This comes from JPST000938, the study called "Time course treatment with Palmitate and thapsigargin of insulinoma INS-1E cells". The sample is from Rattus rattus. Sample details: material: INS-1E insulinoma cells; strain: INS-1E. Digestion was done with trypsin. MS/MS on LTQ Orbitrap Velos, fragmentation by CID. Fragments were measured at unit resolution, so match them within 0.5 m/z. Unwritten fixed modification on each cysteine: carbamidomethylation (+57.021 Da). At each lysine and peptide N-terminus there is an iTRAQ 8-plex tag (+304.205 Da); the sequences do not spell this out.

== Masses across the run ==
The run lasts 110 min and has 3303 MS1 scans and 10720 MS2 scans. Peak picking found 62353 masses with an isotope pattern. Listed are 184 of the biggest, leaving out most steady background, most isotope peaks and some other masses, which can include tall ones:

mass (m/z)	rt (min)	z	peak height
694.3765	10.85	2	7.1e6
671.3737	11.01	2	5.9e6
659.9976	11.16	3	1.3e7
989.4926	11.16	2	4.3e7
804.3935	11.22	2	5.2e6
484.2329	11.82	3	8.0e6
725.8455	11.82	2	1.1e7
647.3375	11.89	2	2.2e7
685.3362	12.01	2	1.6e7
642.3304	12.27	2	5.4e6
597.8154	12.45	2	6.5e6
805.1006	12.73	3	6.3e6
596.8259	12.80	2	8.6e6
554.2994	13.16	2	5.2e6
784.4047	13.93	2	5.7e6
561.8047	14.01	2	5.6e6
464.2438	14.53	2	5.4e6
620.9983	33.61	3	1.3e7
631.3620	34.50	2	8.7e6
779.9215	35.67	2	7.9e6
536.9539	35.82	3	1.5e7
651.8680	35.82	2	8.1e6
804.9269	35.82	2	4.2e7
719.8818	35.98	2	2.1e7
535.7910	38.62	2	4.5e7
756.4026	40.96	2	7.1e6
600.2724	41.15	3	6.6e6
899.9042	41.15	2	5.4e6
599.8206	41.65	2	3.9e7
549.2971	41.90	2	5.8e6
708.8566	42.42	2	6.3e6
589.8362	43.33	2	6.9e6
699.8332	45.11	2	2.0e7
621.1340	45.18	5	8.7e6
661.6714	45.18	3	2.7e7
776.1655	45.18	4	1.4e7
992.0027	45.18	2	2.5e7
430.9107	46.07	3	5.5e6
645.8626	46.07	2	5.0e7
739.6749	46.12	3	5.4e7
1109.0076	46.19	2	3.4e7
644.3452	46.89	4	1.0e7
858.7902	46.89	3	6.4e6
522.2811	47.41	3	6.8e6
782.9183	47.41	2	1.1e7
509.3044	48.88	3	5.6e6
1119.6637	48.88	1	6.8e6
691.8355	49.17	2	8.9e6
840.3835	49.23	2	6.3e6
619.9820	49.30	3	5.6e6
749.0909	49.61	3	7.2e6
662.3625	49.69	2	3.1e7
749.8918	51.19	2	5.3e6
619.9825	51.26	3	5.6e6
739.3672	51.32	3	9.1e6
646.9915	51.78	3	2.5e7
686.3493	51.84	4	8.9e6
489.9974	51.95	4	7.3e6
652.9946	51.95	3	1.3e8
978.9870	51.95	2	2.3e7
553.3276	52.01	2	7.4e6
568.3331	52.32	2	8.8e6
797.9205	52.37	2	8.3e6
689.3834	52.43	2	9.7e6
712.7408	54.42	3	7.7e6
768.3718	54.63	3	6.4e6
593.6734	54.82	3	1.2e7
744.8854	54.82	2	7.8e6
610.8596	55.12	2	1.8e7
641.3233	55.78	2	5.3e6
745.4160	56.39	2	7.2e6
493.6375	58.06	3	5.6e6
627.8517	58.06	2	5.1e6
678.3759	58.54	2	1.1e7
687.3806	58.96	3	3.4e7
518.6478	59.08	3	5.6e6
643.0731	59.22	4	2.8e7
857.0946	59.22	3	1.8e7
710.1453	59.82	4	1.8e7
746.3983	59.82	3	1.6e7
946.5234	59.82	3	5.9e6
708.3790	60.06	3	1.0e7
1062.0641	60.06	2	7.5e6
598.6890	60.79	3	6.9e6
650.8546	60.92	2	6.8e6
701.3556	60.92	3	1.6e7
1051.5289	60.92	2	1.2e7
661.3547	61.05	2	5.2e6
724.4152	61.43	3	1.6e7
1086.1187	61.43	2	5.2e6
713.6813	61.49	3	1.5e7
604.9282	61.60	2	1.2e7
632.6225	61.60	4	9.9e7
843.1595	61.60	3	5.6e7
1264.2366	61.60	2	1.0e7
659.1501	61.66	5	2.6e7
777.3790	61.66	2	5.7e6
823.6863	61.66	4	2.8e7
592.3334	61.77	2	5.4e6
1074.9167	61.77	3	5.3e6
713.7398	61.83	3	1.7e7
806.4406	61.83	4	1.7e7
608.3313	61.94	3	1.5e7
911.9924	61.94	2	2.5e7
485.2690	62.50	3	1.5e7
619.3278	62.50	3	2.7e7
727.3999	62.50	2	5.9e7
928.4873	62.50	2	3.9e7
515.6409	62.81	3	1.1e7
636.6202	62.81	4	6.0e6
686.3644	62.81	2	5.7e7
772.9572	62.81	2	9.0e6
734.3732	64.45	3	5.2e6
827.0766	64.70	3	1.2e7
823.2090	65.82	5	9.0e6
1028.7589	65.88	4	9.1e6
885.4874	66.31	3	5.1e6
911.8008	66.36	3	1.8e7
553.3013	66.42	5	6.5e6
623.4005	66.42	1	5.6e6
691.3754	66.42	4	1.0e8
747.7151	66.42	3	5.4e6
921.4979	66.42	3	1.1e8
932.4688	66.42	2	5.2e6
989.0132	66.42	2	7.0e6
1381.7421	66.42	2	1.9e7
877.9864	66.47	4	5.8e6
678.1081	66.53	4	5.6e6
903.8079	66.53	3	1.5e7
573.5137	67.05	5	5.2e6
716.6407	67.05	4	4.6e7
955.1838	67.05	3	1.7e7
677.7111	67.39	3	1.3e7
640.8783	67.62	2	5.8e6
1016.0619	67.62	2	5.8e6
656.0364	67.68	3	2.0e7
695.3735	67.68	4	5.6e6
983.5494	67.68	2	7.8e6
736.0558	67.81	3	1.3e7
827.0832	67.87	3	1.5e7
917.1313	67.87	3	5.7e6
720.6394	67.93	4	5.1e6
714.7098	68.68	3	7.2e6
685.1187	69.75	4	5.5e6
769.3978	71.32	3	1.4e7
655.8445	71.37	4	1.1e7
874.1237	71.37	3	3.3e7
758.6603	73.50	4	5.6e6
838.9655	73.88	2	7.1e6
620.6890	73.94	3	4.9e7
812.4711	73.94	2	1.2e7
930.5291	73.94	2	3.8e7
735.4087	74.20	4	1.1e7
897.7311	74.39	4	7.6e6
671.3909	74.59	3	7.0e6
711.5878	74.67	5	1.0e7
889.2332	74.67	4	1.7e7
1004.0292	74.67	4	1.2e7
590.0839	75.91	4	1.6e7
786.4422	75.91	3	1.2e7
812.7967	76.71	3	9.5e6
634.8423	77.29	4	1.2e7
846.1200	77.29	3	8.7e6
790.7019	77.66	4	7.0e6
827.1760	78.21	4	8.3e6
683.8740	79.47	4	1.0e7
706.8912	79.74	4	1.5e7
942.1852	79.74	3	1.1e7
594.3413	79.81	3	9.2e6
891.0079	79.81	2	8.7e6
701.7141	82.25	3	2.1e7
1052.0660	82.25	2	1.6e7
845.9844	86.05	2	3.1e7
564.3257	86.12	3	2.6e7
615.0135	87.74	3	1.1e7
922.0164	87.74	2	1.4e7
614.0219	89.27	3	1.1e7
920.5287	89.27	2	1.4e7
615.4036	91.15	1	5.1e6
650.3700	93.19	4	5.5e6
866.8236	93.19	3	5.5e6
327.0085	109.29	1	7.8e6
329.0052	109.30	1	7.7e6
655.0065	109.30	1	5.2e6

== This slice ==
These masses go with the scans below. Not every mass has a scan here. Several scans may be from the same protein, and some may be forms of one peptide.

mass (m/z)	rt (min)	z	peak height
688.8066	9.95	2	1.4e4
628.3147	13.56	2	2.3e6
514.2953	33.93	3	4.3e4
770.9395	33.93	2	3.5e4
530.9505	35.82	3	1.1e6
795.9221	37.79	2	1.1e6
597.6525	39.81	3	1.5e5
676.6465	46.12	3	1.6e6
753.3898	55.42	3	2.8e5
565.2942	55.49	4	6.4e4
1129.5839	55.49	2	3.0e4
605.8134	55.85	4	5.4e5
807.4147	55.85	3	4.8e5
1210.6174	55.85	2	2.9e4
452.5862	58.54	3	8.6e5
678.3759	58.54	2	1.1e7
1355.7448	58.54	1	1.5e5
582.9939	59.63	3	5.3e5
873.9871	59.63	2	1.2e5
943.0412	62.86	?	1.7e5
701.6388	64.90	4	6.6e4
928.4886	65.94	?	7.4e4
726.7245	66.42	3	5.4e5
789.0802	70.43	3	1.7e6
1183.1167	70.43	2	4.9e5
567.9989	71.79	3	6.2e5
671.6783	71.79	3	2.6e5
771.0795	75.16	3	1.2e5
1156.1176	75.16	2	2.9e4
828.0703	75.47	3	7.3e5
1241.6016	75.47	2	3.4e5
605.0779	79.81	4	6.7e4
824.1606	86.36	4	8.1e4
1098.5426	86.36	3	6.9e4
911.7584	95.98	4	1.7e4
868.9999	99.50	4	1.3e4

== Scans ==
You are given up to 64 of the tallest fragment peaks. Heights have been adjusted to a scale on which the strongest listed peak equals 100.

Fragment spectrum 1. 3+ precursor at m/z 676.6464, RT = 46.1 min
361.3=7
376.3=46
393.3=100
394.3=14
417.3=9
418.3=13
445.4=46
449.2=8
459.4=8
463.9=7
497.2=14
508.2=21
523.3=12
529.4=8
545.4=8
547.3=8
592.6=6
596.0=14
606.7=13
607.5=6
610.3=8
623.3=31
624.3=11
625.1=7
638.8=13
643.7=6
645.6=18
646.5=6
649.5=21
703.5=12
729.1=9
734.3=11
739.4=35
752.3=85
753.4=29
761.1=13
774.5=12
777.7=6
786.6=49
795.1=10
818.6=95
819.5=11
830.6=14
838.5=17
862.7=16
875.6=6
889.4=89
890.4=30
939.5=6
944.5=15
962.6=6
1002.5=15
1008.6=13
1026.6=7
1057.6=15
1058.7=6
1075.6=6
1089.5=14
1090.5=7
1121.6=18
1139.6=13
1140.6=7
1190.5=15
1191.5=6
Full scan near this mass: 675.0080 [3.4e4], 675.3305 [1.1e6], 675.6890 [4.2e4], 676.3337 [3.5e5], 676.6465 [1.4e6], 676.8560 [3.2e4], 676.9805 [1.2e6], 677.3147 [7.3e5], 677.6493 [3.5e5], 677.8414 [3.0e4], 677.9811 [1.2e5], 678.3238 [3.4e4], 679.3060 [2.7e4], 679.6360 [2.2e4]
Interpreted peaks: 393.3 y2, 508.2 y3, 623.3 y4, 752.3 y5, 889.4 y6, 445.4 y6^2+, 1002.5 y7, 1089.5 y8, 545.4 y8^2+, 1190.5 y9, 596.0 y9^2+, 645.6 y10^2+, 376.3 b1, 523.3 b2, 610.3 b3, 739.4 b4, 838.5 b5, 939.5 b6, 1026.6 b7, 1139.6 b8, 638.8 b9^2+, 703.5 b10^2+, 761.1 b11^2+, 818.6 b12^2+, 1008.6 b7-H2O, 1121.6 b8-H2O, 394.3 y2 isotope, 624.3 y4 isotope, 890.4 y6 isotope, 1090.5 y8 isotope, 1140.6 b8 isotope, 1191.5 y9 isotope
Best candidate: AM[+15.9949]SEVTSLHEDDW[+31.9898]R (fairly high, 90%)

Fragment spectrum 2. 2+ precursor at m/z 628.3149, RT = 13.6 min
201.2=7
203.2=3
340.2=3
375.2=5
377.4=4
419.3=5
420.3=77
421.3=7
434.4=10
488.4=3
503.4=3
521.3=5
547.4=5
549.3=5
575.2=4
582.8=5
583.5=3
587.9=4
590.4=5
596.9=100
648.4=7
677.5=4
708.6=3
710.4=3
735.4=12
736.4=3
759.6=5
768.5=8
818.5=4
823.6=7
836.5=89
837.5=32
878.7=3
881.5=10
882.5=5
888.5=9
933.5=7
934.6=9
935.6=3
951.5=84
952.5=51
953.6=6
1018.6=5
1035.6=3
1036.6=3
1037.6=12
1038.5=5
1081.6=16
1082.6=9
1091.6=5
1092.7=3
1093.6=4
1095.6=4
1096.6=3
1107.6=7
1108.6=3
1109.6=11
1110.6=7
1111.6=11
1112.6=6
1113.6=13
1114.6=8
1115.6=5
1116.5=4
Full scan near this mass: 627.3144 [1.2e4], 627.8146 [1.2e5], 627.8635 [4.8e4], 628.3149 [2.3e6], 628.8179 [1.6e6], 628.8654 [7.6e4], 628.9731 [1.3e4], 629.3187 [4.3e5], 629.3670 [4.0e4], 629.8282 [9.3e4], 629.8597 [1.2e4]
Interpreted peaks: 375.2 y3, 488.4 y4, 648.4 y5, 735.4 y6, 836.5 y7, 420.3 b1, 521.3 b2, 768.5 b4, 881.5 b5, 1081.6 b7, 818.5 y7-H2O, 503.4 b2-H2O, 590.4 b3-H2O, 934.6 b6-H2O, 421.3 b1 isotope, 736.4 y6 isotope, 837.5 y7 isotope, 882.5 b5 isotope, 935.6 b6-H2O isotope, 1082.6 b7 isotope
Best candidate: DTSCLAER (high, 99%)

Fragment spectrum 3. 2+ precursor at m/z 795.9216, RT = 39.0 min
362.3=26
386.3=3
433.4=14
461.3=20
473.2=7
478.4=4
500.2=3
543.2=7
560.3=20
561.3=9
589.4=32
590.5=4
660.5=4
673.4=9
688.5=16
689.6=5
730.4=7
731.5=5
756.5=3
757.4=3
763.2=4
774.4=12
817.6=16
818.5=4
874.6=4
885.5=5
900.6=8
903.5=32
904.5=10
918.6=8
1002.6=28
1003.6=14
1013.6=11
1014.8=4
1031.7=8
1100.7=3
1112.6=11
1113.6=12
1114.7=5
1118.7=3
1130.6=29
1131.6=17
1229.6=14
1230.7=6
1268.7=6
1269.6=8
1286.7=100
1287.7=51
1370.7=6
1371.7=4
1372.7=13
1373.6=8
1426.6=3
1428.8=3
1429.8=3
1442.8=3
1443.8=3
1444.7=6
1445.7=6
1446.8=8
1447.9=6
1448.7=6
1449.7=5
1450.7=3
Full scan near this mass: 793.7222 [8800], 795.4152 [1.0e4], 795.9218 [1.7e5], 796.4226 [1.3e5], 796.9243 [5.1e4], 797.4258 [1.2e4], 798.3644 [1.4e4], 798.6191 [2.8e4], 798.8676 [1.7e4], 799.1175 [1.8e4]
Interpreted peaks: 386.3 y4, 473.2 y5, 560.3 y6, 673.4 y7, 774.4 y8, 903.5 y9, 1002.6 y10, 1130.6 y11, 1229.6 y12, 362.3 b1, 461.3 b2, 589.4 b3, 688.5 b4, 817.6 b5, 918.6 b6, 1031.7 b7, 1118.7 b8, 543.2 y6-NH3, 756.5 y8-H2O, 885.5 y9-H2O, 1112.6 y11-H2O, 1113.6 y11-NH3, 900.6 b6-H2O, 1013.6 b7-H2O, 1100.7 b8-H2O, 433.4 a2, 660.5 a4, 561.3 y6 isotope, 590.5 b3 isotope, 689.6 b4 isotope, 818.5 b5 isotope, 904.5 y9 isotope, 1003.6 y10 isotope, 1114.7 y11-NH3 isotope, 1131.6 y11 isotope, 1230.7 y12 isotope
Best candidate: GVQVETISSGD[-18.0106]GR (medium, 65%) or GVQVETISS[-18.0106]GDGR (very low, 20%)

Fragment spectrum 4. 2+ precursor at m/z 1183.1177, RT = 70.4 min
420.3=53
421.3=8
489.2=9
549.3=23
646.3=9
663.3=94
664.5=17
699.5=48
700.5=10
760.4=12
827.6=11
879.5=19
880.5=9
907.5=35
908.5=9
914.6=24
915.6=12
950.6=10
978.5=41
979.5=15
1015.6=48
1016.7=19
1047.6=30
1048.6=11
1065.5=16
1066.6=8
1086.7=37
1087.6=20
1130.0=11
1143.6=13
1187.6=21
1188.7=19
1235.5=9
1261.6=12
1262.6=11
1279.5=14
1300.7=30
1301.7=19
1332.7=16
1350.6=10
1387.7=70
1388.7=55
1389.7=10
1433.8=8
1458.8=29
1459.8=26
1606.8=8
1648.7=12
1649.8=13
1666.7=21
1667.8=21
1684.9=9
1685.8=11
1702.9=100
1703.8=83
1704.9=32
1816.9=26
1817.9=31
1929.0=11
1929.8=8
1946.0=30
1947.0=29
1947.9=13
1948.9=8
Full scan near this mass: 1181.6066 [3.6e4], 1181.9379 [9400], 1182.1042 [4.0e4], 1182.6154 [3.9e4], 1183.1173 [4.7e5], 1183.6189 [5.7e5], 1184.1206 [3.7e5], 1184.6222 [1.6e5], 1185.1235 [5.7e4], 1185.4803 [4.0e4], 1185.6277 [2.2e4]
Interpreted peaks: 489.2 y5, 699.5 y7, 827.6 y8, 914.6 y9, 1015.6 y10, 1086.7 y11, 1187.6 y12, 1300.7 y13, 1387.7 y14, 1458.8 y15, 1702.9 y17, 1816.9 y18, 1946.0 y19, 420.3 b1, 549.3 b2, 663.3 b3, 760.4 b4, 907.5 b5, 978.5 b6, 1065.5 b7, 1279.5 b9, 1350.6 b10, 1666.7 b13, 1684.9 y17-H2O, 1685.8 y17-NH3, 1929.0 y19-NH3, 646.3 b3-NH3, 1047.6 b7-H2O, 1261.6 b9-H2O, 1332.7 b10-H2O, 1433.8 b11-H2O, 1648.7 b13-H2O, 879.5 a5, 421.3 b1 isotope, 664.5 b3 isotope, 700.5 y7 isotope, 908.5 b5 isotope, 915.6 y9 isotope, 979.5 b6 isotope, 1016.7 y10 isotope, 1066.6 b7 isotope, 1087.6 y11 isotope, 1188.7 y12 isotope, 1301.7 y13 isotope, 1388.7 y14 isotope, 1459.8 y15 isotope, 1649.8 b13-H2O isotope, 1667.8 b13 isotope, 1703.8 y17 isotope, 1817.9 y18 isotope, 1929.8 y19-NH3 isotope, 1947.0 y19 isotope
Best candidate: DENPFASLTATSQPIATAAR (high, 99%)

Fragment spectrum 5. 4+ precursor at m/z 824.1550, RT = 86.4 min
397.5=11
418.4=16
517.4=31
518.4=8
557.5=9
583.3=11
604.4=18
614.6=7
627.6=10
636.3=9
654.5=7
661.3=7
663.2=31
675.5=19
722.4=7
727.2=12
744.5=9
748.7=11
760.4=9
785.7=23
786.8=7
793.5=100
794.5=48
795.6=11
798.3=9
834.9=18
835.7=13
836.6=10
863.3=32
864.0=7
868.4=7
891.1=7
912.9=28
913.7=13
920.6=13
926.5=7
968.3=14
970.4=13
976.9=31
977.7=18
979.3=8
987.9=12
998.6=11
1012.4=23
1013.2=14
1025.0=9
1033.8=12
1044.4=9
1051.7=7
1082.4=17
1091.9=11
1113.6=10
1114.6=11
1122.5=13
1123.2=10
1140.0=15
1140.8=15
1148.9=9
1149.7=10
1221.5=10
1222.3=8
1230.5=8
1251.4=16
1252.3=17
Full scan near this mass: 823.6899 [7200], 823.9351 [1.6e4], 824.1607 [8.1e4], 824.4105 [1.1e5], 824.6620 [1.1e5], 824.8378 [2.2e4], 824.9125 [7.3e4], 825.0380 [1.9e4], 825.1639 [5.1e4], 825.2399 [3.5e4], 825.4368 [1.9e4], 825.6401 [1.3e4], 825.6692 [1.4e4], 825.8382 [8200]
Interpreted peaks: 583.3 y4, 793.5 y6, 397.5 y6^2+, 1051.7 y8, 863.3 y13^2+, 976.9 y15^2+, 1012.4 y16^2+, 1148.9 y19^2+, 926.5 y23^3+, 418.4 b1, 517.4 b2, 604.4 b3, 675.5 b4, 998.6 b6, 1113.6 b7, 785.7 b12^2+, 1044.4 b16^2+, 1251.4 b19^2+, 518.4 b2 isotope, 794.5 y6 isotope
Best candidate: LVSACYDGTAQVW[+31.9898]DALREEPLFNFR (fairly high, 85%)

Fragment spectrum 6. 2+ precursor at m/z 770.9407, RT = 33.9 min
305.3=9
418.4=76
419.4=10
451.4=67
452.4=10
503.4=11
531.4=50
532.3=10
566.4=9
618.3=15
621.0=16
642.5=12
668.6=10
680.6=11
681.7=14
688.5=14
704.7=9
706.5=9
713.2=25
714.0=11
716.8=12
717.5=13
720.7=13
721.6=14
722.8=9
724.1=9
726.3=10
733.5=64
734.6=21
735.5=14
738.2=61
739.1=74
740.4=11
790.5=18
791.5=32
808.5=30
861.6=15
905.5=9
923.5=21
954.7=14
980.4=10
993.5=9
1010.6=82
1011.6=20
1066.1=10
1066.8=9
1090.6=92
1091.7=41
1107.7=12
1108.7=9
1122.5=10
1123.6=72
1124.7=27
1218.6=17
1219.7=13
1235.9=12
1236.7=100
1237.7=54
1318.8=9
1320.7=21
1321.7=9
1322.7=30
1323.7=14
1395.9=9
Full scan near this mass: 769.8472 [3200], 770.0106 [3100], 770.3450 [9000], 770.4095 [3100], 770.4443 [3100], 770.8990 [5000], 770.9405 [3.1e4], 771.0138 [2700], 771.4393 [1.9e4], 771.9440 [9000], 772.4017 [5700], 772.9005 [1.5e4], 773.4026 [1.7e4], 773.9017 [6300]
Interpreted peaks: 451.4 y1, 566.4 y2, 680.6 y3, 808.5 y4, 923.5 y5, 1010.6 y6, 1123.6 y7, 418.4 b1, 531.4 b2, 618.3 b3, 733.5 b4, 861.6 b5, 1090.6 b7, 790.5 y4-H2O, 791.5 y4-NH3, 905.5 y5-H2O, 993.5 y6-NH3, 503.4 a2, 419.4 b1 isotope, 452.4 y1 isotope, 532.3 b2 isotope, 734.6 b4 isotope, 1011.6 y6 isotope, 1091.7 b7 isotope, 1124.7 y7 isotope
Best candidate: LISDQNDK (high, 99%)

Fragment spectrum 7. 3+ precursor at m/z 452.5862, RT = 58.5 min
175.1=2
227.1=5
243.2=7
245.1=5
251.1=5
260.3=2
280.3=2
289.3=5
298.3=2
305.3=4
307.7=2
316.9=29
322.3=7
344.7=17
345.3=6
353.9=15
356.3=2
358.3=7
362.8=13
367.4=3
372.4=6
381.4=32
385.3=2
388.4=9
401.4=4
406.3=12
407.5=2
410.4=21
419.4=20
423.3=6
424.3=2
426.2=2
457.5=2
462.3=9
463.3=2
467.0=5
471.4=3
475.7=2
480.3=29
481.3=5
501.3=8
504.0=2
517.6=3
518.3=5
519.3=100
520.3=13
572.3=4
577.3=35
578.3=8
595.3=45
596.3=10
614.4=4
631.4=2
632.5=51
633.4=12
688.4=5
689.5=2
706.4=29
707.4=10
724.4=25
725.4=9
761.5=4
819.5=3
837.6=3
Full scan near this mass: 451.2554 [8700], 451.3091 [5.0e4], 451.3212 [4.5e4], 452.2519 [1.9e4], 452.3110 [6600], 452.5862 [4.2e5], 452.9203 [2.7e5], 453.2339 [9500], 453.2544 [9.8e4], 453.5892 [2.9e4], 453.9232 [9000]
Interpreted peaks: 322.3 y2, 423.3 y3, 480.3 y4, 595.3 y5, 724.4 y6, 362.8 y6^2+, 837.6 y7, 419.4 y7^2+, 406.3 b1, 519.3 b2, 632.5 b3, 316.9 b3^2+, 761.5 b4, 381.4 b4^2+, 462.3 y4-H2O, 706.4 y6-H2O, 353.9 y6-H2O^2+, 819.5 y7-H2O, 410.4 y7-H2O^2+, 501.3 b2-H2O, 614.4 b3-H2O, 407.5 b1 isotope, 424.3 y3 isotope, 481.3 y4 isotope, 520.3 b2 isotope, 596.3 y5 isotope, 633.4 b3 isotope, 707.4 y6-H2O isotope, 725.4 y6 isotope
Best candidate: TLLEDGTFR (high, 99%)

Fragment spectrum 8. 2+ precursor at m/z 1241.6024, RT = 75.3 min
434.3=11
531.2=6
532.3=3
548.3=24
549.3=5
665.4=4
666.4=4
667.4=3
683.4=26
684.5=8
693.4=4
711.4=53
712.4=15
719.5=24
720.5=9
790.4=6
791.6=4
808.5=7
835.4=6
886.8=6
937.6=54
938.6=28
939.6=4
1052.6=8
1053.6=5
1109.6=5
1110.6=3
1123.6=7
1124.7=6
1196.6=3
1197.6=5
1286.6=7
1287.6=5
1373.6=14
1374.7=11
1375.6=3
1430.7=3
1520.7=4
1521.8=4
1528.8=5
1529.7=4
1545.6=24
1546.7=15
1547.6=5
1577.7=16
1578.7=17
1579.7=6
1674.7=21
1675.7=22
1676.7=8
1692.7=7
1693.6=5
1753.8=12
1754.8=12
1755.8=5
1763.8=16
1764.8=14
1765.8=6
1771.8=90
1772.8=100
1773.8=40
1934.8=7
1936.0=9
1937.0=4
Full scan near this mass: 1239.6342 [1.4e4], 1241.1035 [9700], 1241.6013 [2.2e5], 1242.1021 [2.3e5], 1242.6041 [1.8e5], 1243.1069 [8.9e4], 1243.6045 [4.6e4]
Interpreted peaks: 719.5 y6, 937.6 y8, 1052.6 y9, 1123.6 y10, 1286.6 y11, 1373.6 y12, 1520.7 y13, 1577.7 y14, 1674.7 y15, 1771.8 y16, 1934.8 y17, 434.3 b1, 548.3 b2, 711.4 b3, 808.5 b4, 1109.6 b7, 1196.6 b8, 1430.7 b10, 1545.6 b11, 1692.7 b12, 1763.8 b13, 1753.8 y16-H2O, 531.2 b2-NH3, 693.4 b3-H2O, 1528.8 b11-NH3, 683.4 a3, 532.3 b2-NH3 isotope, 549.3 b2 isotope, 712.4 b3 isotope, 720.5 y6 isotope, 938.6 y8 isotope, 1053.6 y9 isotope, 1110.6 b7 isotope, 1124.7 y10 isotope, 1287.6 y11 isotope, 1374.7 y12 isotope, 1521.8 y13 isotope, 1529.7 b11-NH3 isotope, 1546.7 b11 isotope, 1578.7 y14 isotope, 1693.6 b12 isotope, 1764.8 b13 isotope, 1772.8 y16 isotope
Best candidate: ENYPPGFSYADFAPQFTAR (high, 99%)

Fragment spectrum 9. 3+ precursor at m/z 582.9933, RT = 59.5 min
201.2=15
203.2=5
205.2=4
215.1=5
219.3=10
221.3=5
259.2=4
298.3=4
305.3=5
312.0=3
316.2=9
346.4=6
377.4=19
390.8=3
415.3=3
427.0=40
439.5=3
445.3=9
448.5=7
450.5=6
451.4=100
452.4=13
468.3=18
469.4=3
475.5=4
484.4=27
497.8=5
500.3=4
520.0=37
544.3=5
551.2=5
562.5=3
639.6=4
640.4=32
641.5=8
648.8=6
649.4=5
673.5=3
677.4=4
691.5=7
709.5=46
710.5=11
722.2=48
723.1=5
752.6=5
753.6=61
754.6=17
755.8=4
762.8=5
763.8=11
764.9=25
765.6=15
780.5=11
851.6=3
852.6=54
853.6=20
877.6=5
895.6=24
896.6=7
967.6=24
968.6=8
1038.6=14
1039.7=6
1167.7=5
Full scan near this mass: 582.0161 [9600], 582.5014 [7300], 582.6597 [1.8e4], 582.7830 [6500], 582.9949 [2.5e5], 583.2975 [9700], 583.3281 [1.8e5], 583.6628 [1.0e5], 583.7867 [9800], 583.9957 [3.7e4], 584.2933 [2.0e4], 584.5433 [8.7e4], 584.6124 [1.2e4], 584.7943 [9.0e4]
Interpreted peaks: 451.4 y1, 709.5 y3, 780.5 y4, 390.8 y4^2+, 895.6 y5, 448.5 y5^2+, 497.8 y6^2+, 468.3 b1, 753.6 b4, 377.4 b4^2+, 852.6 b5, 427.0 b5^2+, 967.6 b6, 484.4 b6^2+, 1038.6 b7, 520.0 b7^2+, 1167.7 b8, 562.5 y2-H2O, 691.5 y3-H2O, 877.6 y5-H2O, 640.4 b3 or y9^2+, 452.4 y1 isotope, 469.4 b1 isotope, 710.5 y3 isotope, 754.6 b4 isotope, 853.6 b5 isotope, 896.6 y5 isotope, 968.6 b6 isotope, 1039.7 b7 isotope
Best candidate: YTALVDAEEK (high, 99%)

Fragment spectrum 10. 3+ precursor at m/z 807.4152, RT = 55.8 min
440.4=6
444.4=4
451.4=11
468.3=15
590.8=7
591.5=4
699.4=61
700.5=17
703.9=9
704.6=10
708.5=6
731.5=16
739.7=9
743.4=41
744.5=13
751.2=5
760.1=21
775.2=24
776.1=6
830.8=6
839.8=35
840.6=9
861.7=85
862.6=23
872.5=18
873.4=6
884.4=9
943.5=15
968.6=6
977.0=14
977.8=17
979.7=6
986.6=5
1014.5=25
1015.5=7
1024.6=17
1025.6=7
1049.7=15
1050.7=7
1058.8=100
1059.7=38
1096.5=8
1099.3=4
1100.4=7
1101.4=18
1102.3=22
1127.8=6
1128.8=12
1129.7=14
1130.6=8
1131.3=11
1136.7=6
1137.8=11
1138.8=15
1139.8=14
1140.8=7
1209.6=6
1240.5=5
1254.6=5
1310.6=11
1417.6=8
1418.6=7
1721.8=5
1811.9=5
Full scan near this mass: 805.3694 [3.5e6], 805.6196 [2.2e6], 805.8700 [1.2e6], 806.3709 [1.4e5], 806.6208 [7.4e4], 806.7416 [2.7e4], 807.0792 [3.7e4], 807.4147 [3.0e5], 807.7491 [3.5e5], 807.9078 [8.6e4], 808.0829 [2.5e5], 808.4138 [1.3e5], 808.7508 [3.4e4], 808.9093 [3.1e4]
Interpreted peaks: 451.4 y1, 699.4 y3, 1024.6 y6, 590.8 y7^2+, 703.9 y9^2+, 739.7 y10^2+, 775.2 y11^2+, 839.8 y12^2+, 468.3 b1, 743.4 b3, 872.5 b4, 943.5 b5, 1014.5 b6, 1240.5 b8, 1721.8 b12, 861.7 b12^2+, 440.4 a1, 700.5 y3 isotope, 744.5 b3 isotope, 873.4 b4 isotope, 1015.5 b6 isotope, 1025.6 y6 isotope
Best candidate: YCDEAAPERPLDFTK (high, 99%)

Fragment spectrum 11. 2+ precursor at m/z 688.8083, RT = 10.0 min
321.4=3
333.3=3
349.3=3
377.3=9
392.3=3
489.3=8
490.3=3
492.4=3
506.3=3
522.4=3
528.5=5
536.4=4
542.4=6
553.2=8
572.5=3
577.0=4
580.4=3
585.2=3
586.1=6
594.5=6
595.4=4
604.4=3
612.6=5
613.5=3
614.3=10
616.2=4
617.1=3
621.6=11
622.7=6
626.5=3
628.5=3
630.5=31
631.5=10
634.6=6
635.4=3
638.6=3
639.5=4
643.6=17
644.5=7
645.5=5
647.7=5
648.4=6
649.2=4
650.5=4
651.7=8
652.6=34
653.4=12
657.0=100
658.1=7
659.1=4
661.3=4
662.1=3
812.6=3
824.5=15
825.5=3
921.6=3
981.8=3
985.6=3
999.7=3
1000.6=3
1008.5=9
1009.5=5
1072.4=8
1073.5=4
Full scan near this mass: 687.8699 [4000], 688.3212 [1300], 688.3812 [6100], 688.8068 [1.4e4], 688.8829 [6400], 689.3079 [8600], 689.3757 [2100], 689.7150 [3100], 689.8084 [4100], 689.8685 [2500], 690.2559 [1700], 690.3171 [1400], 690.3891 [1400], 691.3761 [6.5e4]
Interpreted peaks: 553.2 y4, 392.3 b1, 580.4 b3, 824.5 b5, 825.5 b5 isotope
Best candidate: STSEDCM[+15.9949]AR (fairly high, 90%)

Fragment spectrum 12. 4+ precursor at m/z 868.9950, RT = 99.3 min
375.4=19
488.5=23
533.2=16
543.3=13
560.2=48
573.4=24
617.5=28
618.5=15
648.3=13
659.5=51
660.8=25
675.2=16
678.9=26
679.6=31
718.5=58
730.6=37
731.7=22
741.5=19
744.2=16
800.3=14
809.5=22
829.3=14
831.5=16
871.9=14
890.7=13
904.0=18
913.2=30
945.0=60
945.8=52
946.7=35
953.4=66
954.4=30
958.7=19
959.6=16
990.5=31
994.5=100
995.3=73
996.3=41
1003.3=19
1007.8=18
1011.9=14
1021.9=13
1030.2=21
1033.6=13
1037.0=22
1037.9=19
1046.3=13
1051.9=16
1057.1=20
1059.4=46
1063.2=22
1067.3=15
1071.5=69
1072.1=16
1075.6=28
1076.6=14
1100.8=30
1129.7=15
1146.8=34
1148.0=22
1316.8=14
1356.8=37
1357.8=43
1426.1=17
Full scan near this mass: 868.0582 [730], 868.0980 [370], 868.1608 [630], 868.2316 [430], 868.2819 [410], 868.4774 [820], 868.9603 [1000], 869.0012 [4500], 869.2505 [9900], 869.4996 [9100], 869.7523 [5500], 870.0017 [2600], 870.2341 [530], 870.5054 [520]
Interpreted peaks: none made
Best candidate: no reliable match

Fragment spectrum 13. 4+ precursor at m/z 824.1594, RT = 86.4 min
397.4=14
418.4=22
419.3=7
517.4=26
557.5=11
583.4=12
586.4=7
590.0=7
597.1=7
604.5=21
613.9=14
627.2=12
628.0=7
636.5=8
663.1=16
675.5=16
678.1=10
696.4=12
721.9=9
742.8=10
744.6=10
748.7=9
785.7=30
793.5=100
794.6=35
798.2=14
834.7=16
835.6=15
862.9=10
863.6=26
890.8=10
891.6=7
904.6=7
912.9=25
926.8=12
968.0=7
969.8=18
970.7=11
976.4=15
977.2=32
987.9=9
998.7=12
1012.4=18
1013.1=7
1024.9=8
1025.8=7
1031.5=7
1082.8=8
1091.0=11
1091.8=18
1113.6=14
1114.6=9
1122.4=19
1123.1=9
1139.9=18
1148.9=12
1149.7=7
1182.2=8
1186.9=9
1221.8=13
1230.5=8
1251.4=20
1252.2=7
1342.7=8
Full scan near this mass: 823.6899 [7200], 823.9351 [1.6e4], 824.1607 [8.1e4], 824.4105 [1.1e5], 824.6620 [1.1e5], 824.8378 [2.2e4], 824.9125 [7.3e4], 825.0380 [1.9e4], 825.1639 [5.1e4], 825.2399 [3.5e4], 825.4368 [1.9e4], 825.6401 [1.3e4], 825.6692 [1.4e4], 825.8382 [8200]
The same precursor as scan 5 and at about the same time. The peaks in common include that scan's y4, y6, y6^2+, y13^2+, y15^2+, y16^2+, y19^2+ and y23^3+.
Interpreted peaks: 583.4 y4, 793.5 y6, 397.4 y6^2+, 862.9 y13^2+, 912.9 y14^2+, 976.4 y15^2+, 1012.4 y16^2+, 1148.9 y19^2+, 1230.5 y20^2+, 926.8 y23^3+, 418.4 b1, 517.4 b2, 604.5 b3, 675.5 b4, 998.7 b6, 1113.6 b7, 636.5 b9^2+, 1342.7 b10, 785.7 b12^2+, 987.9 b15^2+, 1122.4 b17^2+, 1186.9 b18^2+, 1251.4 b19^2+, 904.6 y7-H2O, 586.4 b3-H2O, 696.4 y5 or y11^2+, 794.6 y6 isotope, 1114.6 b7 isotope
Best candidate: LVSACYDGTAQVW[+31.9898]DALREEPLFNFR (medium, 80%)

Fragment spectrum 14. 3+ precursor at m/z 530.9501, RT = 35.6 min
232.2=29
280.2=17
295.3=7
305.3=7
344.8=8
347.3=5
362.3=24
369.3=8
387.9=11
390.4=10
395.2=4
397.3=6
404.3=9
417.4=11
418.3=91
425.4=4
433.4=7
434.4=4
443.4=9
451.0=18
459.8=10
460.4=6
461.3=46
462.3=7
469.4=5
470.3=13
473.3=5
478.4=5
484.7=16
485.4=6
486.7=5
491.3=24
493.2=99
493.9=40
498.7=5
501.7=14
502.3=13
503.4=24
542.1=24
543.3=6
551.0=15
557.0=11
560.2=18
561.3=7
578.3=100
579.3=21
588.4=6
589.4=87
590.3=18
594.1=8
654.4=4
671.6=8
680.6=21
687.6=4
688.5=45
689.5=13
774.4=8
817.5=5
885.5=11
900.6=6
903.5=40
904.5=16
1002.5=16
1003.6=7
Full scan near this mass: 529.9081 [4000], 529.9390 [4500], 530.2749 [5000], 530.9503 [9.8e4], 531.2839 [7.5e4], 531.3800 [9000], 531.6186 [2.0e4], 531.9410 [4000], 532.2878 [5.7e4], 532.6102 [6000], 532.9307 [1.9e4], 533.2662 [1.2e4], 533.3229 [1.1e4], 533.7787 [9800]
Interpreted peaks: 232.2 y2, 347.3 y3, 404.3 y4, 491.3 y5, 578.3 y6, 774.4 y8, 387.9 y8^2+, 903.5 y9, 1002.5 y10, 501.7 y10^2+, 362.3 b1, 461.3 b2, 589.4 b3, 688.5 b4, 817.5 b5, 900.6 b6, 451.0 b6^2+, 551.0 b8^2+, 680.6 b11^2+, 473.3 y5-H2O, 885.5 y9-H2O, 557.0 y11-H2O^2+, 433.4 a2, 443.4 y9-H2O^2+ or b2-H2O, 462.3 b2 isotope, 579.3 y6 isotope, 590.3 b3 isotope, 689.5 b4 isotope, 904.5 y9 isotope, 1003.6 y10 isotope
Best candidate: GVQVET[-18.0106]ISSGDGR (medium, 75%) or GVQVETIS[-18.0106]SGDGR (very low, 10%)

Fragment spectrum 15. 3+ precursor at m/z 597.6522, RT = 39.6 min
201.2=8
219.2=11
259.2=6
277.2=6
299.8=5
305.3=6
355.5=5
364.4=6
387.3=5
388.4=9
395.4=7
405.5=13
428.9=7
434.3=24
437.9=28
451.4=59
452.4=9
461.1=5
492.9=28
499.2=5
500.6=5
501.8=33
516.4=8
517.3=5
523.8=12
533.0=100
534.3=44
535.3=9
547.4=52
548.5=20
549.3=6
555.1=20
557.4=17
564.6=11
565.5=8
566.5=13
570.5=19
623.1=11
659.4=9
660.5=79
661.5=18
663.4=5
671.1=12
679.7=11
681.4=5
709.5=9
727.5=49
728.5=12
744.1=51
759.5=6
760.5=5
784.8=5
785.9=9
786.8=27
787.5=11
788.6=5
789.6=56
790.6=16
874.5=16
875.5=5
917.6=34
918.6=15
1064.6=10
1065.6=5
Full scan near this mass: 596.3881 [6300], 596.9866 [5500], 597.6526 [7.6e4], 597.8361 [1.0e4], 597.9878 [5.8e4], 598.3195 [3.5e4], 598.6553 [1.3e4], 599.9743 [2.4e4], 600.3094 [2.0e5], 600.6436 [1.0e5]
Interpreted peaks: 451.4 y1, 299.8 y2^2+, 727.5 y3, 364.4 y3^2+, 874.5 y4, 437.9 y4^2+, 501.8 y5^2+, 566.5 y6^2+, 623.1 y7^2+, 679.7 y8^2+, 434.3 b1, 547.4 b2, 660.5 b3, 789.6 b4, 395.4 b4^2+, 917.6 b5, 1064.6 b6, 533.0 b6^2+, 671.1 b8^2+, 709.5 y3-H2O, 428.9 y4-H2O^2+, 492.9 y5-H2O^2+, 557.4 y6-H2O^2+, 452.4 y1 isotope, 548.5 b2 isotope, 661.5 b3 isotope, 728.5 y3 isotope, 790.6 b4 isotope, 875.5 y4 isotope, 918.6 b5 isotope, 1065.6 b6 isotope
Best candidate: EIIEQM[+15.9949]EM[+15.9949]K (high, 99%)

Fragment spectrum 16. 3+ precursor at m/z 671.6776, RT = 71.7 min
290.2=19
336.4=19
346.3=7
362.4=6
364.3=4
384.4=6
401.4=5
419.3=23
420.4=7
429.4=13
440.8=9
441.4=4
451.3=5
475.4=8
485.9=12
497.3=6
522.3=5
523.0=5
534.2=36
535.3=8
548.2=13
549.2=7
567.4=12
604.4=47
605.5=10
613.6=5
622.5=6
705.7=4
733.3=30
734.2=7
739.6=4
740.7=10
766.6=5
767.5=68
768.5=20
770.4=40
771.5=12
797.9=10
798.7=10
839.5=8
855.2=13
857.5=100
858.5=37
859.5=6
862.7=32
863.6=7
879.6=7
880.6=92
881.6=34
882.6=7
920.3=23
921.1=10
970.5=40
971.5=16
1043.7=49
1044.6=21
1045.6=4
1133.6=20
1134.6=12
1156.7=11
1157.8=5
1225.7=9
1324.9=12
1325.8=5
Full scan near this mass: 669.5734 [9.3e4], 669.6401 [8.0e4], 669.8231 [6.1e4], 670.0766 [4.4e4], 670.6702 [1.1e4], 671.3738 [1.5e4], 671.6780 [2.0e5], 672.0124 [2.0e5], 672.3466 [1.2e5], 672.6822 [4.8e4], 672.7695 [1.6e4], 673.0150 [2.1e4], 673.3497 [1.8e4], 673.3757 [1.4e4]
Interpreted peaks: 290.2 y2, 419.3 y3, 534.2 y4, 336.4 y5^2+, 770.4 y6, 857.5 y7, 429.4 y7^2+, 970.5 y8, 485.9 y8^2+, 1133.6 y9, 567.4 y9^2+, 705.7 y11^2+, 362.4 b1, 475.4 b2, 604.4 b3, 767.5 b4, 880.6 b5, 440.8 b5^2+, 1043.7 b6, 1156.7 b7, 622.5 b8^2+, 740.7 b10^2+, 797.9 b11^2+, 862.7 b12^2+, 920.3 b13^2+, 401.4 y3-H2O, 839.5 y7-H2O, 613.6 b8-H2O^2+, 1324.9 b9-H2O, 739.6 a4, 535.3 y4 isotope, 605.5 b3 isotope, 768.5 b4 isotope, 771.5 y6 isotope, 858.5 y7 isotope, 881.6 b5 isotope, 971.5 y8 isotope, 1044.6 b6 isotope, 1134.6 y9 isotope, 1157.8 b7 isotope, 1325.8 b9-H2O isotope
Best candidate: GLEYLYLSVHDEDR (high, 99%)

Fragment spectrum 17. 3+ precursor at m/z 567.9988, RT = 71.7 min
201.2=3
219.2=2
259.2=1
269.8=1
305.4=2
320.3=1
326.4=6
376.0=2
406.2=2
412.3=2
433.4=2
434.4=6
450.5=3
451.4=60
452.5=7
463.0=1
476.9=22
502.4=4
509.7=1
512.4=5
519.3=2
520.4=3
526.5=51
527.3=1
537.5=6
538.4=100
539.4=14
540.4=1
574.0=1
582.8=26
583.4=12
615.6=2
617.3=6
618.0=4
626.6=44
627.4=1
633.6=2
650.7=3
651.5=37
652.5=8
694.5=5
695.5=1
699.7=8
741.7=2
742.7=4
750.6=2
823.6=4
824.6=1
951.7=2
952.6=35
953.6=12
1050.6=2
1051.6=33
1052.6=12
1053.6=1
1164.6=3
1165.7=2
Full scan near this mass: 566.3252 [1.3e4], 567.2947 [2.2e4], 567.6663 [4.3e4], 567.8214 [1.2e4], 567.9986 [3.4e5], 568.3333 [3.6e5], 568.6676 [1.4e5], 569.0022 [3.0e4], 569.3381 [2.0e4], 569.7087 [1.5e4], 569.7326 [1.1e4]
Interpreted peaks: 451.4 y1, 538.4 y2, 651.5 y3, 326.4 y3^2+, 750.6 y4, 434.4 b1, 694.5 b3, 823.6 b4, 952.6 b5, 476.9 b5^2+, 1051.6 b6, 526.5 b6^2+, 1164.6 b7, 582.8 b7^2+, 626.6 b8^2+, 520.4 y2-H2O, 452.5 y1 isotope, 539.4 y2 isotope, 652.5 y3 isotope, 695.5 b3 isotope, 824.6 b4 isotope, 953.6 b5 isotope, 1052.6 b6 isotope, 1165.7 b7 isotope
Best candidate: ELFEEVISK (high, 99%)

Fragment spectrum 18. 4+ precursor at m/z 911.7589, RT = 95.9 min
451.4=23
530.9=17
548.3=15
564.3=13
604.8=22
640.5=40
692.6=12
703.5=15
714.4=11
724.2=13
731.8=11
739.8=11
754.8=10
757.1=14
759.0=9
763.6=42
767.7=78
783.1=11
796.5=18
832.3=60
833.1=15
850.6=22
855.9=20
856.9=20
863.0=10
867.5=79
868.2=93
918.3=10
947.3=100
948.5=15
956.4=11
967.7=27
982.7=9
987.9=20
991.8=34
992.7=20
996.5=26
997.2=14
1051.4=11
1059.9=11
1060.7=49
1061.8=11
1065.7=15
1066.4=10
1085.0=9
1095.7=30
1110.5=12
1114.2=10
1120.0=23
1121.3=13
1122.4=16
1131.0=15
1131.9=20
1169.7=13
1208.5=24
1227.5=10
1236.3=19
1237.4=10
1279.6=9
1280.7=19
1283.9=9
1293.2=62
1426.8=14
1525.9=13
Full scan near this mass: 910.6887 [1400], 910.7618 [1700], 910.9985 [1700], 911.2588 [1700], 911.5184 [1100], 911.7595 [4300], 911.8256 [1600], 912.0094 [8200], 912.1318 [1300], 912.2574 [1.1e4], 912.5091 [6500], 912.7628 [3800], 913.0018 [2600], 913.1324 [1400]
Interpreted peaks: none made
Best candidate: unassigned

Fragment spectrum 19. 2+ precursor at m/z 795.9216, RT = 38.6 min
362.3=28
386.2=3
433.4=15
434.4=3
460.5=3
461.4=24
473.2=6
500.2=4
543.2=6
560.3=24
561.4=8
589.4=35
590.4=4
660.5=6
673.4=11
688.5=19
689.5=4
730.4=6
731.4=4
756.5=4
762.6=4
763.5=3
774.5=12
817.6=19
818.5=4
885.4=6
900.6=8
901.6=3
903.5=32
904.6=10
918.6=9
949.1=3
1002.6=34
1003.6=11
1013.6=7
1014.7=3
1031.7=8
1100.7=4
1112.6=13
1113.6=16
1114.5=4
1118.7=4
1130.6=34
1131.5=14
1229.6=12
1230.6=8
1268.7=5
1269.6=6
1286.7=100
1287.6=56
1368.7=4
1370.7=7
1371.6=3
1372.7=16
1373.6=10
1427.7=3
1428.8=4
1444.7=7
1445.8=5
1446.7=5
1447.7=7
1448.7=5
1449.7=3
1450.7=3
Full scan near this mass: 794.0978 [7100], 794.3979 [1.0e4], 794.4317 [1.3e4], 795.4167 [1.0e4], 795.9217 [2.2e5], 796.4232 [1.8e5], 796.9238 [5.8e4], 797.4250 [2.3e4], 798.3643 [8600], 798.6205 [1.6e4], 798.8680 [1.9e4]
Interpreted peaks: 386.2 y4, 473.2 y5, 560.3 y6, 673.4 y7, 774.5 y8, 903.5 y9, 1002.6 y10, 1130.6 y11, 1229.6 y12, 362.3 b1, 461.4 b2, 589.4 b3, 688.5 b4, 817.6 b5, 918.6 b6, 1031.7 b7, 1118.7 b8, 543.2 y6-NH3, 756.5 y8-H2O, 885.4 y9-H2O, 1112.6 y11-H2O, 1113.6 y11-NH3, 900.6 b6-H2O, 1013.6 b7-H2O, 1100.7 b8-H2O, 433.4 a2, 660.5 a4, 590.4 b3 isotope, 689.5 b4 isotope, 818.5 b5 isotope, 904.6 y9 isotope, 1003.6 y10 isotope, 1114.5 y11-NH3 isotope, 1131.5 y11 isotope, 1230.6 y12 isotope
Best candidate: GVQVETISSGD[-18.0106]GR (medium, 65%) or GVQVETISS[-18.0106]GDGR (very low, 20%)

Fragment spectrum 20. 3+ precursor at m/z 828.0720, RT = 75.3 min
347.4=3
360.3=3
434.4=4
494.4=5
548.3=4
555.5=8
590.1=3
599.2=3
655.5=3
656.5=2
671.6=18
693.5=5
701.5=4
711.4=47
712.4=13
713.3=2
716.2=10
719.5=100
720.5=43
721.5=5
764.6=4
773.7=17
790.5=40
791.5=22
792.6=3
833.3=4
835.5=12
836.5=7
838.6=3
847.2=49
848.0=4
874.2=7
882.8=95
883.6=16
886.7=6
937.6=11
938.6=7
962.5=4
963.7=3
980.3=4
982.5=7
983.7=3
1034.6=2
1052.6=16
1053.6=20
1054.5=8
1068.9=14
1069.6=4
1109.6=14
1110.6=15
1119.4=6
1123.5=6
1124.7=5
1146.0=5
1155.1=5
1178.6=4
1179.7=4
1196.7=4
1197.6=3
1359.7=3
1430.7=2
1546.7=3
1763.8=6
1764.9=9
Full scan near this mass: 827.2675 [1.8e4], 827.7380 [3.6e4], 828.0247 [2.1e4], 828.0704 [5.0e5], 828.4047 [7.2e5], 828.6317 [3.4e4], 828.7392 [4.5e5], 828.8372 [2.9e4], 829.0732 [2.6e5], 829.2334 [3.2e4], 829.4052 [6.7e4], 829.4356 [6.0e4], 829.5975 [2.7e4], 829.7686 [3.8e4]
The same neutral mass as scan 8, at another charge and at about the same time. Recurring here: that scan's b7, b8, b10, b13, y6, y8, y9 and y10.
Interpreted peaks: 347.4 y3, 494.4 y4, 719.5 y6, 360.3 y6^2+, 790.5 y7, 937.6 y8, 1052.6 y9, 1123.5 y10, 886.7 y16^2+, 434.4 b1, 548.3 b2, 711.4 b3, 962.5 b6, 1109.6 b7, 1196.7 b8, 1359.7 b9, 1430.7 b10, 716.2 b10^2+, 773.7 b11^2+, 847.2 b12^2+, 1763.8 b13, 882.8 b13^2+, 1068.9 b16^2+, 701.5 y6-H2O, 1034.6 y9-H2O, 693.5 b3-H2O, 1178.6 b8-H2O, 1179.7 b8-NH3, 671.6 b9-H2O^2+, 712.4 b3 isotope, 720.5 y6 isotope, 938.6 y8 isotope, 1124.7 y10 isotope, 1197.6 b8 isotope
Best candidate: ENYPPGFSYADFAPQFTAR (high, 99%)

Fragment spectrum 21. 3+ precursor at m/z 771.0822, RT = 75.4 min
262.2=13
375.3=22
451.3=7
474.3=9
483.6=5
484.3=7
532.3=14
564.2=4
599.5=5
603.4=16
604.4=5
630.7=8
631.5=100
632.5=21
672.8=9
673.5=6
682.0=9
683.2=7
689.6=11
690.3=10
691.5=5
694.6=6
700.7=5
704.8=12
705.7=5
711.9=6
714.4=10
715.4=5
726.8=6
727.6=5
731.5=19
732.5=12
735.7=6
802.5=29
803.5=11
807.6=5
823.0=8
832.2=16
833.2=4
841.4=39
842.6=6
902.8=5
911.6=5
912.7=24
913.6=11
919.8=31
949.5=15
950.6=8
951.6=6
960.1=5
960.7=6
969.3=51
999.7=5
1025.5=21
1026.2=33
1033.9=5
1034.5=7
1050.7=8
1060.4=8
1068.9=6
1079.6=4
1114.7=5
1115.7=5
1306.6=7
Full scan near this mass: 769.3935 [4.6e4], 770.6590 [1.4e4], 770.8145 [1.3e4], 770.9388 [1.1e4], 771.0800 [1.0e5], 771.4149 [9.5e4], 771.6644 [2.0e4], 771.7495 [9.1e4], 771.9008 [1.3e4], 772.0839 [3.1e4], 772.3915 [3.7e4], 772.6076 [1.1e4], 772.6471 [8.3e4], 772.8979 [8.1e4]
Interpreted peaks: 262.2 y2, 375.3 y3, 474.3 y4, 603.4 y5, 731.5 y6, 802.5 y7, 949.5 y8, 1050.7 y9, 599.5 y10^2+, 841.4 y15^2+, 532.3 b2, 912.7 b6, 999.7 b7, 1114.7 b8, 682.0 b10^2+, 919.8 b14^2+, 969.3 b15^2+, 1025.5 b16^2+, 714.4 y6-NH3, 726.8 y13-H2O^2+, 832.2 y15-H2O^2+, 960.1 b15-H2O^2+, 631.5 b3 or b9^2+, 604.4 y5 isotope, 715.4 y6-NH3 isotope, 803.5 y7 isotope, 913.6 b6 isotope, 950.6 y8 isotope, 1115.7 b8 isotope
Best candidate: NLVPLASDM[+15.9949]TFAQEVISR (high, 99%)

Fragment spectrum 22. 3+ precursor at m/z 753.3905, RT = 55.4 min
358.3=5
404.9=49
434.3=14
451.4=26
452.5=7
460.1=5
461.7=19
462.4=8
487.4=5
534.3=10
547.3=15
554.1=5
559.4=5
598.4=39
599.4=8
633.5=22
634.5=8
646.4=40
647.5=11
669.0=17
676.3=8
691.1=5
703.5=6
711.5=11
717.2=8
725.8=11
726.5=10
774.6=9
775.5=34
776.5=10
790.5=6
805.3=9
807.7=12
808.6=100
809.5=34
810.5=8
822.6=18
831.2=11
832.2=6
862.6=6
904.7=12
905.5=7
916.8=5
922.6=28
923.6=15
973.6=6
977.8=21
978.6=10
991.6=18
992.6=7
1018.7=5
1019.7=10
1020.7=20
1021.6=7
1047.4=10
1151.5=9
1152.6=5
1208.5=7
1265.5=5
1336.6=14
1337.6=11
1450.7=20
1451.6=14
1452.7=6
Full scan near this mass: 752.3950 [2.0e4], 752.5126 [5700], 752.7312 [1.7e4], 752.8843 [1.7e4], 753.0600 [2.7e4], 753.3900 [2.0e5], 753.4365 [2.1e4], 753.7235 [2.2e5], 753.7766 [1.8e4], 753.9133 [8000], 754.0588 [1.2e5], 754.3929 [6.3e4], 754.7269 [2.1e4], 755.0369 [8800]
Interpreted peaks: 451.4 y1, 598.4 y2, 711.5 y3, 808.6 y4, 404.9 y4^2+, 922.6 y5, 434.3 b1, 547.3 b2, 646.4 b3, 775.5 b4, 862.6 b5, 991.6 b6, 1151.5 b7, 1208.5 b8, 1265.5 b9, 633.5 b9^2+, 1336.6 b10, 669.0 b10^2+, 1450.7 b11, 725.8 b11^2+, 774.6 b12^2+, 831.2 b13^2+, 790.5 y4-H2O, 973.6 b6-H2O, 452.5 y1 isotope, 599.4 y2 isotope, 647.5 b3 isotope, 776.5 b4 isotope, 809.5 y4 isotope, 923.6 y5 isotope, 992.6 b6 isotope, 1152.6 b7 isotope, 1337.6 b10 isotope, 1451.6 b11 isotope
Best candidate: ELVESECGGANPLM[+15.9949]K (high, 99%)

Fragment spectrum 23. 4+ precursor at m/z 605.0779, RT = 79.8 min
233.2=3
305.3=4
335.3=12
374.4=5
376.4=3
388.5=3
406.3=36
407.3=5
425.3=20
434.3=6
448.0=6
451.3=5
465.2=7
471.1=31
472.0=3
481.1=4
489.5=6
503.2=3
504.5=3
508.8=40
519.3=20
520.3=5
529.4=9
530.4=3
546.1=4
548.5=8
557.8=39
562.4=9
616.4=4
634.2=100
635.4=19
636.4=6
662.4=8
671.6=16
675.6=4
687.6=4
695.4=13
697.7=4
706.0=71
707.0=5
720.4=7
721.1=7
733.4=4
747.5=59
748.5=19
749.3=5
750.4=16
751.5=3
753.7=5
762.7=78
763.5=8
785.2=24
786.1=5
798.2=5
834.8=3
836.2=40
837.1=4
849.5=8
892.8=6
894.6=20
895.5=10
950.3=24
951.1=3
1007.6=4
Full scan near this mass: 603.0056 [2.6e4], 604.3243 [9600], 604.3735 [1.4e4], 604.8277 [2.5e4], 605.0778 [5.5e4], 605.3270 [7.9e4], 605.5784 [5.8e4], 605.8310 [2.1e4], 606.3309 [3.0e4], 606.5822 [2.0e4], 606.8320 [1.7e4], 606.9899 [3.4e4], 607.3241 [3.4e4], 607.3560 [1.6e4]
Interpreted peaks: 335.3 y2, 406.3 y3, 519.3 y4, 634.2 y5, 747.5 y6, 894.6 y7, 448.0 y7^2+, 1007.6 y8, 504.5 y8^2+, 785.2 y10^2+, 434.3 b1, 750.4 b4, 849.5 b5, 425.3 b5^2+, 706.0 b7^2+, 762.7 b8^2+, 836.2 b9^2+, 892.8 b10^2+, 950.3 b11^2+, 616.4 y5-H2O, 733.4 b4-NH3, 407.3 y3 isotope, 520.3 y4 isotope, 635.4 y5 isotope, 748.5 y6 isotope, 751.5 b4 isotope, 895.5 y7 isotope
Best candidate: ESDNVEKLFLDLACR (high, 99%)

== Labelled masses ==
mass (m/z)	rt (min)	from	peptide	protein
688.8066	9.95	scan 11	STSEDCM[+15.9949]AR	Gc
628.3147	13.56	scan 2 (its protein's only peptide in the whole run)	DTSCLAER	Cnpy3 (rests on one peptide)
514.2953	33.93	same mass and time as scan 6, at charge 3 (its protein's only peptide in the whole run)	LISDQNDK	Lmnb2 (rests on one peptide)
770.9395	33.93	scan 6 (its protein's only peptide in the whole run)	LISDQNDK	Lmnb2 (rests on one peptide)
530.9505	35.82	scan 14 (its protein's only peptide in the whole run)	GVQVET[-18.0106]ISSGDGR (site uncertain)	Fkbp1a (rests on one peptide)
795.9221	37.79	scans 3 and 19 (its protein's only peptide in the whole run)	GVQVETISSGD[-18.0106]GR (site uncertain)	Fkbp1a (rests on one peptide)
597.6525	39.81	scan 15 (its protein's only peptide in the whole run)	EIIEQM[+15.9949]EM[+15.9949]K	Exoc5 (rests on one peptide)
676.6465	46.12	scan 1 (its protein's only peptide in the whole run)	AM[+15.9949]SEVTSLHEDDW[+31.9898]R	Lsr (rests on one peptide)
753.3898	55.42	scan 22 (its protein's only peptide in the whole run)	ELVESECGGANPLM[+15.9949]K	Pex5 (rests on one peptide)
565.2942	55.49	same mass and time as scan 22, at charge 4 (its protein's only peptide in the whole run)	ELVESECGGANPLM[+15.9949]K	Pex5 (rests on one peptide)
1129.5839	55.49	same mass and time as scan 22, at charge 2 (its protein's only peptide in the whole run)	ELVESECGGANPLM[+15.9949]K	Pex5 (rests on one peptide)
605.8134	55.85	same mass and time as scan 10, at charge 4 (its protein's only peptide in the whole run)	YCDEAAPERPLDFTK	Noc3l (rests on one peptide)
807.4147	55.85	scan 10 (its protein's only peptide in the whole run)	YCDEAAPERPLDFTK	Noc3l (rests on one peptide)
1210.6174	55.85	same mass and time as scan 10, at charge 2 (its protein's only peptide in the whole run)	YCDEAAPERPLDFTK	Noc3l (rests on one peptide)
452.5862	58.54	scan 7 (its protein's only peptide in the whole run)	TLLEDGTFR	Nmral1 (rests on one peptide)
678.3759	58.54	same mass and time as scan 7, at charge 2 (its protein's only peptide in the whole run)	TLLEDGTFR	Nmral1 (rests on one peptide)
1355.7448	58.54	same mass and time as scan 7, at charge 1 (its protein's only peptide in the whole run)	TLLEDGTFR	Nmral1 (rests on one peptide)
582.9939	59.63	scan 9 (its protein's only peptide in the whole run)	YTALVDAEEK	Atp5pd (rests on one peptide)
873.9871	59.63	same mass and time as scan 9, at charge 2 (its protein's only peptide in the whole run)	YTALVDAEEK	Atp5pd (rests on one peptide)
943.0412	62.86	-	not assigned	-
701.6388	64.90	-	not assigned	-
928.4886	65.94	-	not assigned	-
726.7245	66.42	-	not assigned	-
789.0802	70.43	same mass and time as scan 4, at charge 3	DENPFASLTATSQPIATAAR	Ube4b
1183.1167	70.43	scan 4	DENPFASLTATSQPIATAAR	Ube4b
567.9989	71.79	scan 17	ELFEEVISK	Ube4b
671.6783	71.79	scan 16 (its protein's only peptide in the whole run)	GLEYLYLSVHDEDR	Dync1li2 (rests on one peptide)
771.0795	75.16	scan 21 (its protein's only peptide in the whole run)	NLVPLASDM[+15.9949]TFAQEVISR	Elmo3 (rests on one peptide)
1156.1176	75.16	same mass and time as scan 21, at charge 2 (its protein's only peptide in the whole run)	NLVPLASDM[+15.9949]TFAQEVISR	Elmo3 (rests on one peptide)
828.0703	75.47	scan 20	ENYPPGFSYADFAPQFTAR	Fuca1
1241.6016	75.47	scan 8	ENYPPGFSYADFAPQFTAR	Fuca1
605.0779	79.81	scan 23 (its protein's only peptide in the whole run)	ESDNVEKLFLDLACR	Rab30 (rests on one peptide)
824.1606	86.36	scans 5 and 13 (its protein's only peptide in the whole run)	LVSACYDGTAQVW[+31.9898]DALREEPLFNFR	Gemin5 (rests on one peptide)
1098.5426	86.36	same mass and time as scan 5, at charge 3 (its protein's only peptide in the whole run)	LVSACYDGTAQVW[+31.9898]DALREEPLFNFR	Gemin5 (rests on one peptide)
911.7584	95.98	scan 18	not assigned	-
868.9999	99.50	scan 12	not assigned	-

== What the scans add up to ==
- Scans 4 and 17: 2 peptides of Ubiquitin conjugation factor E4 (Ube4b, A0A8I6GAW9, Rattus norvegicus). These scans cover residues 218-237 and 1267-1275 of its 1388 residues.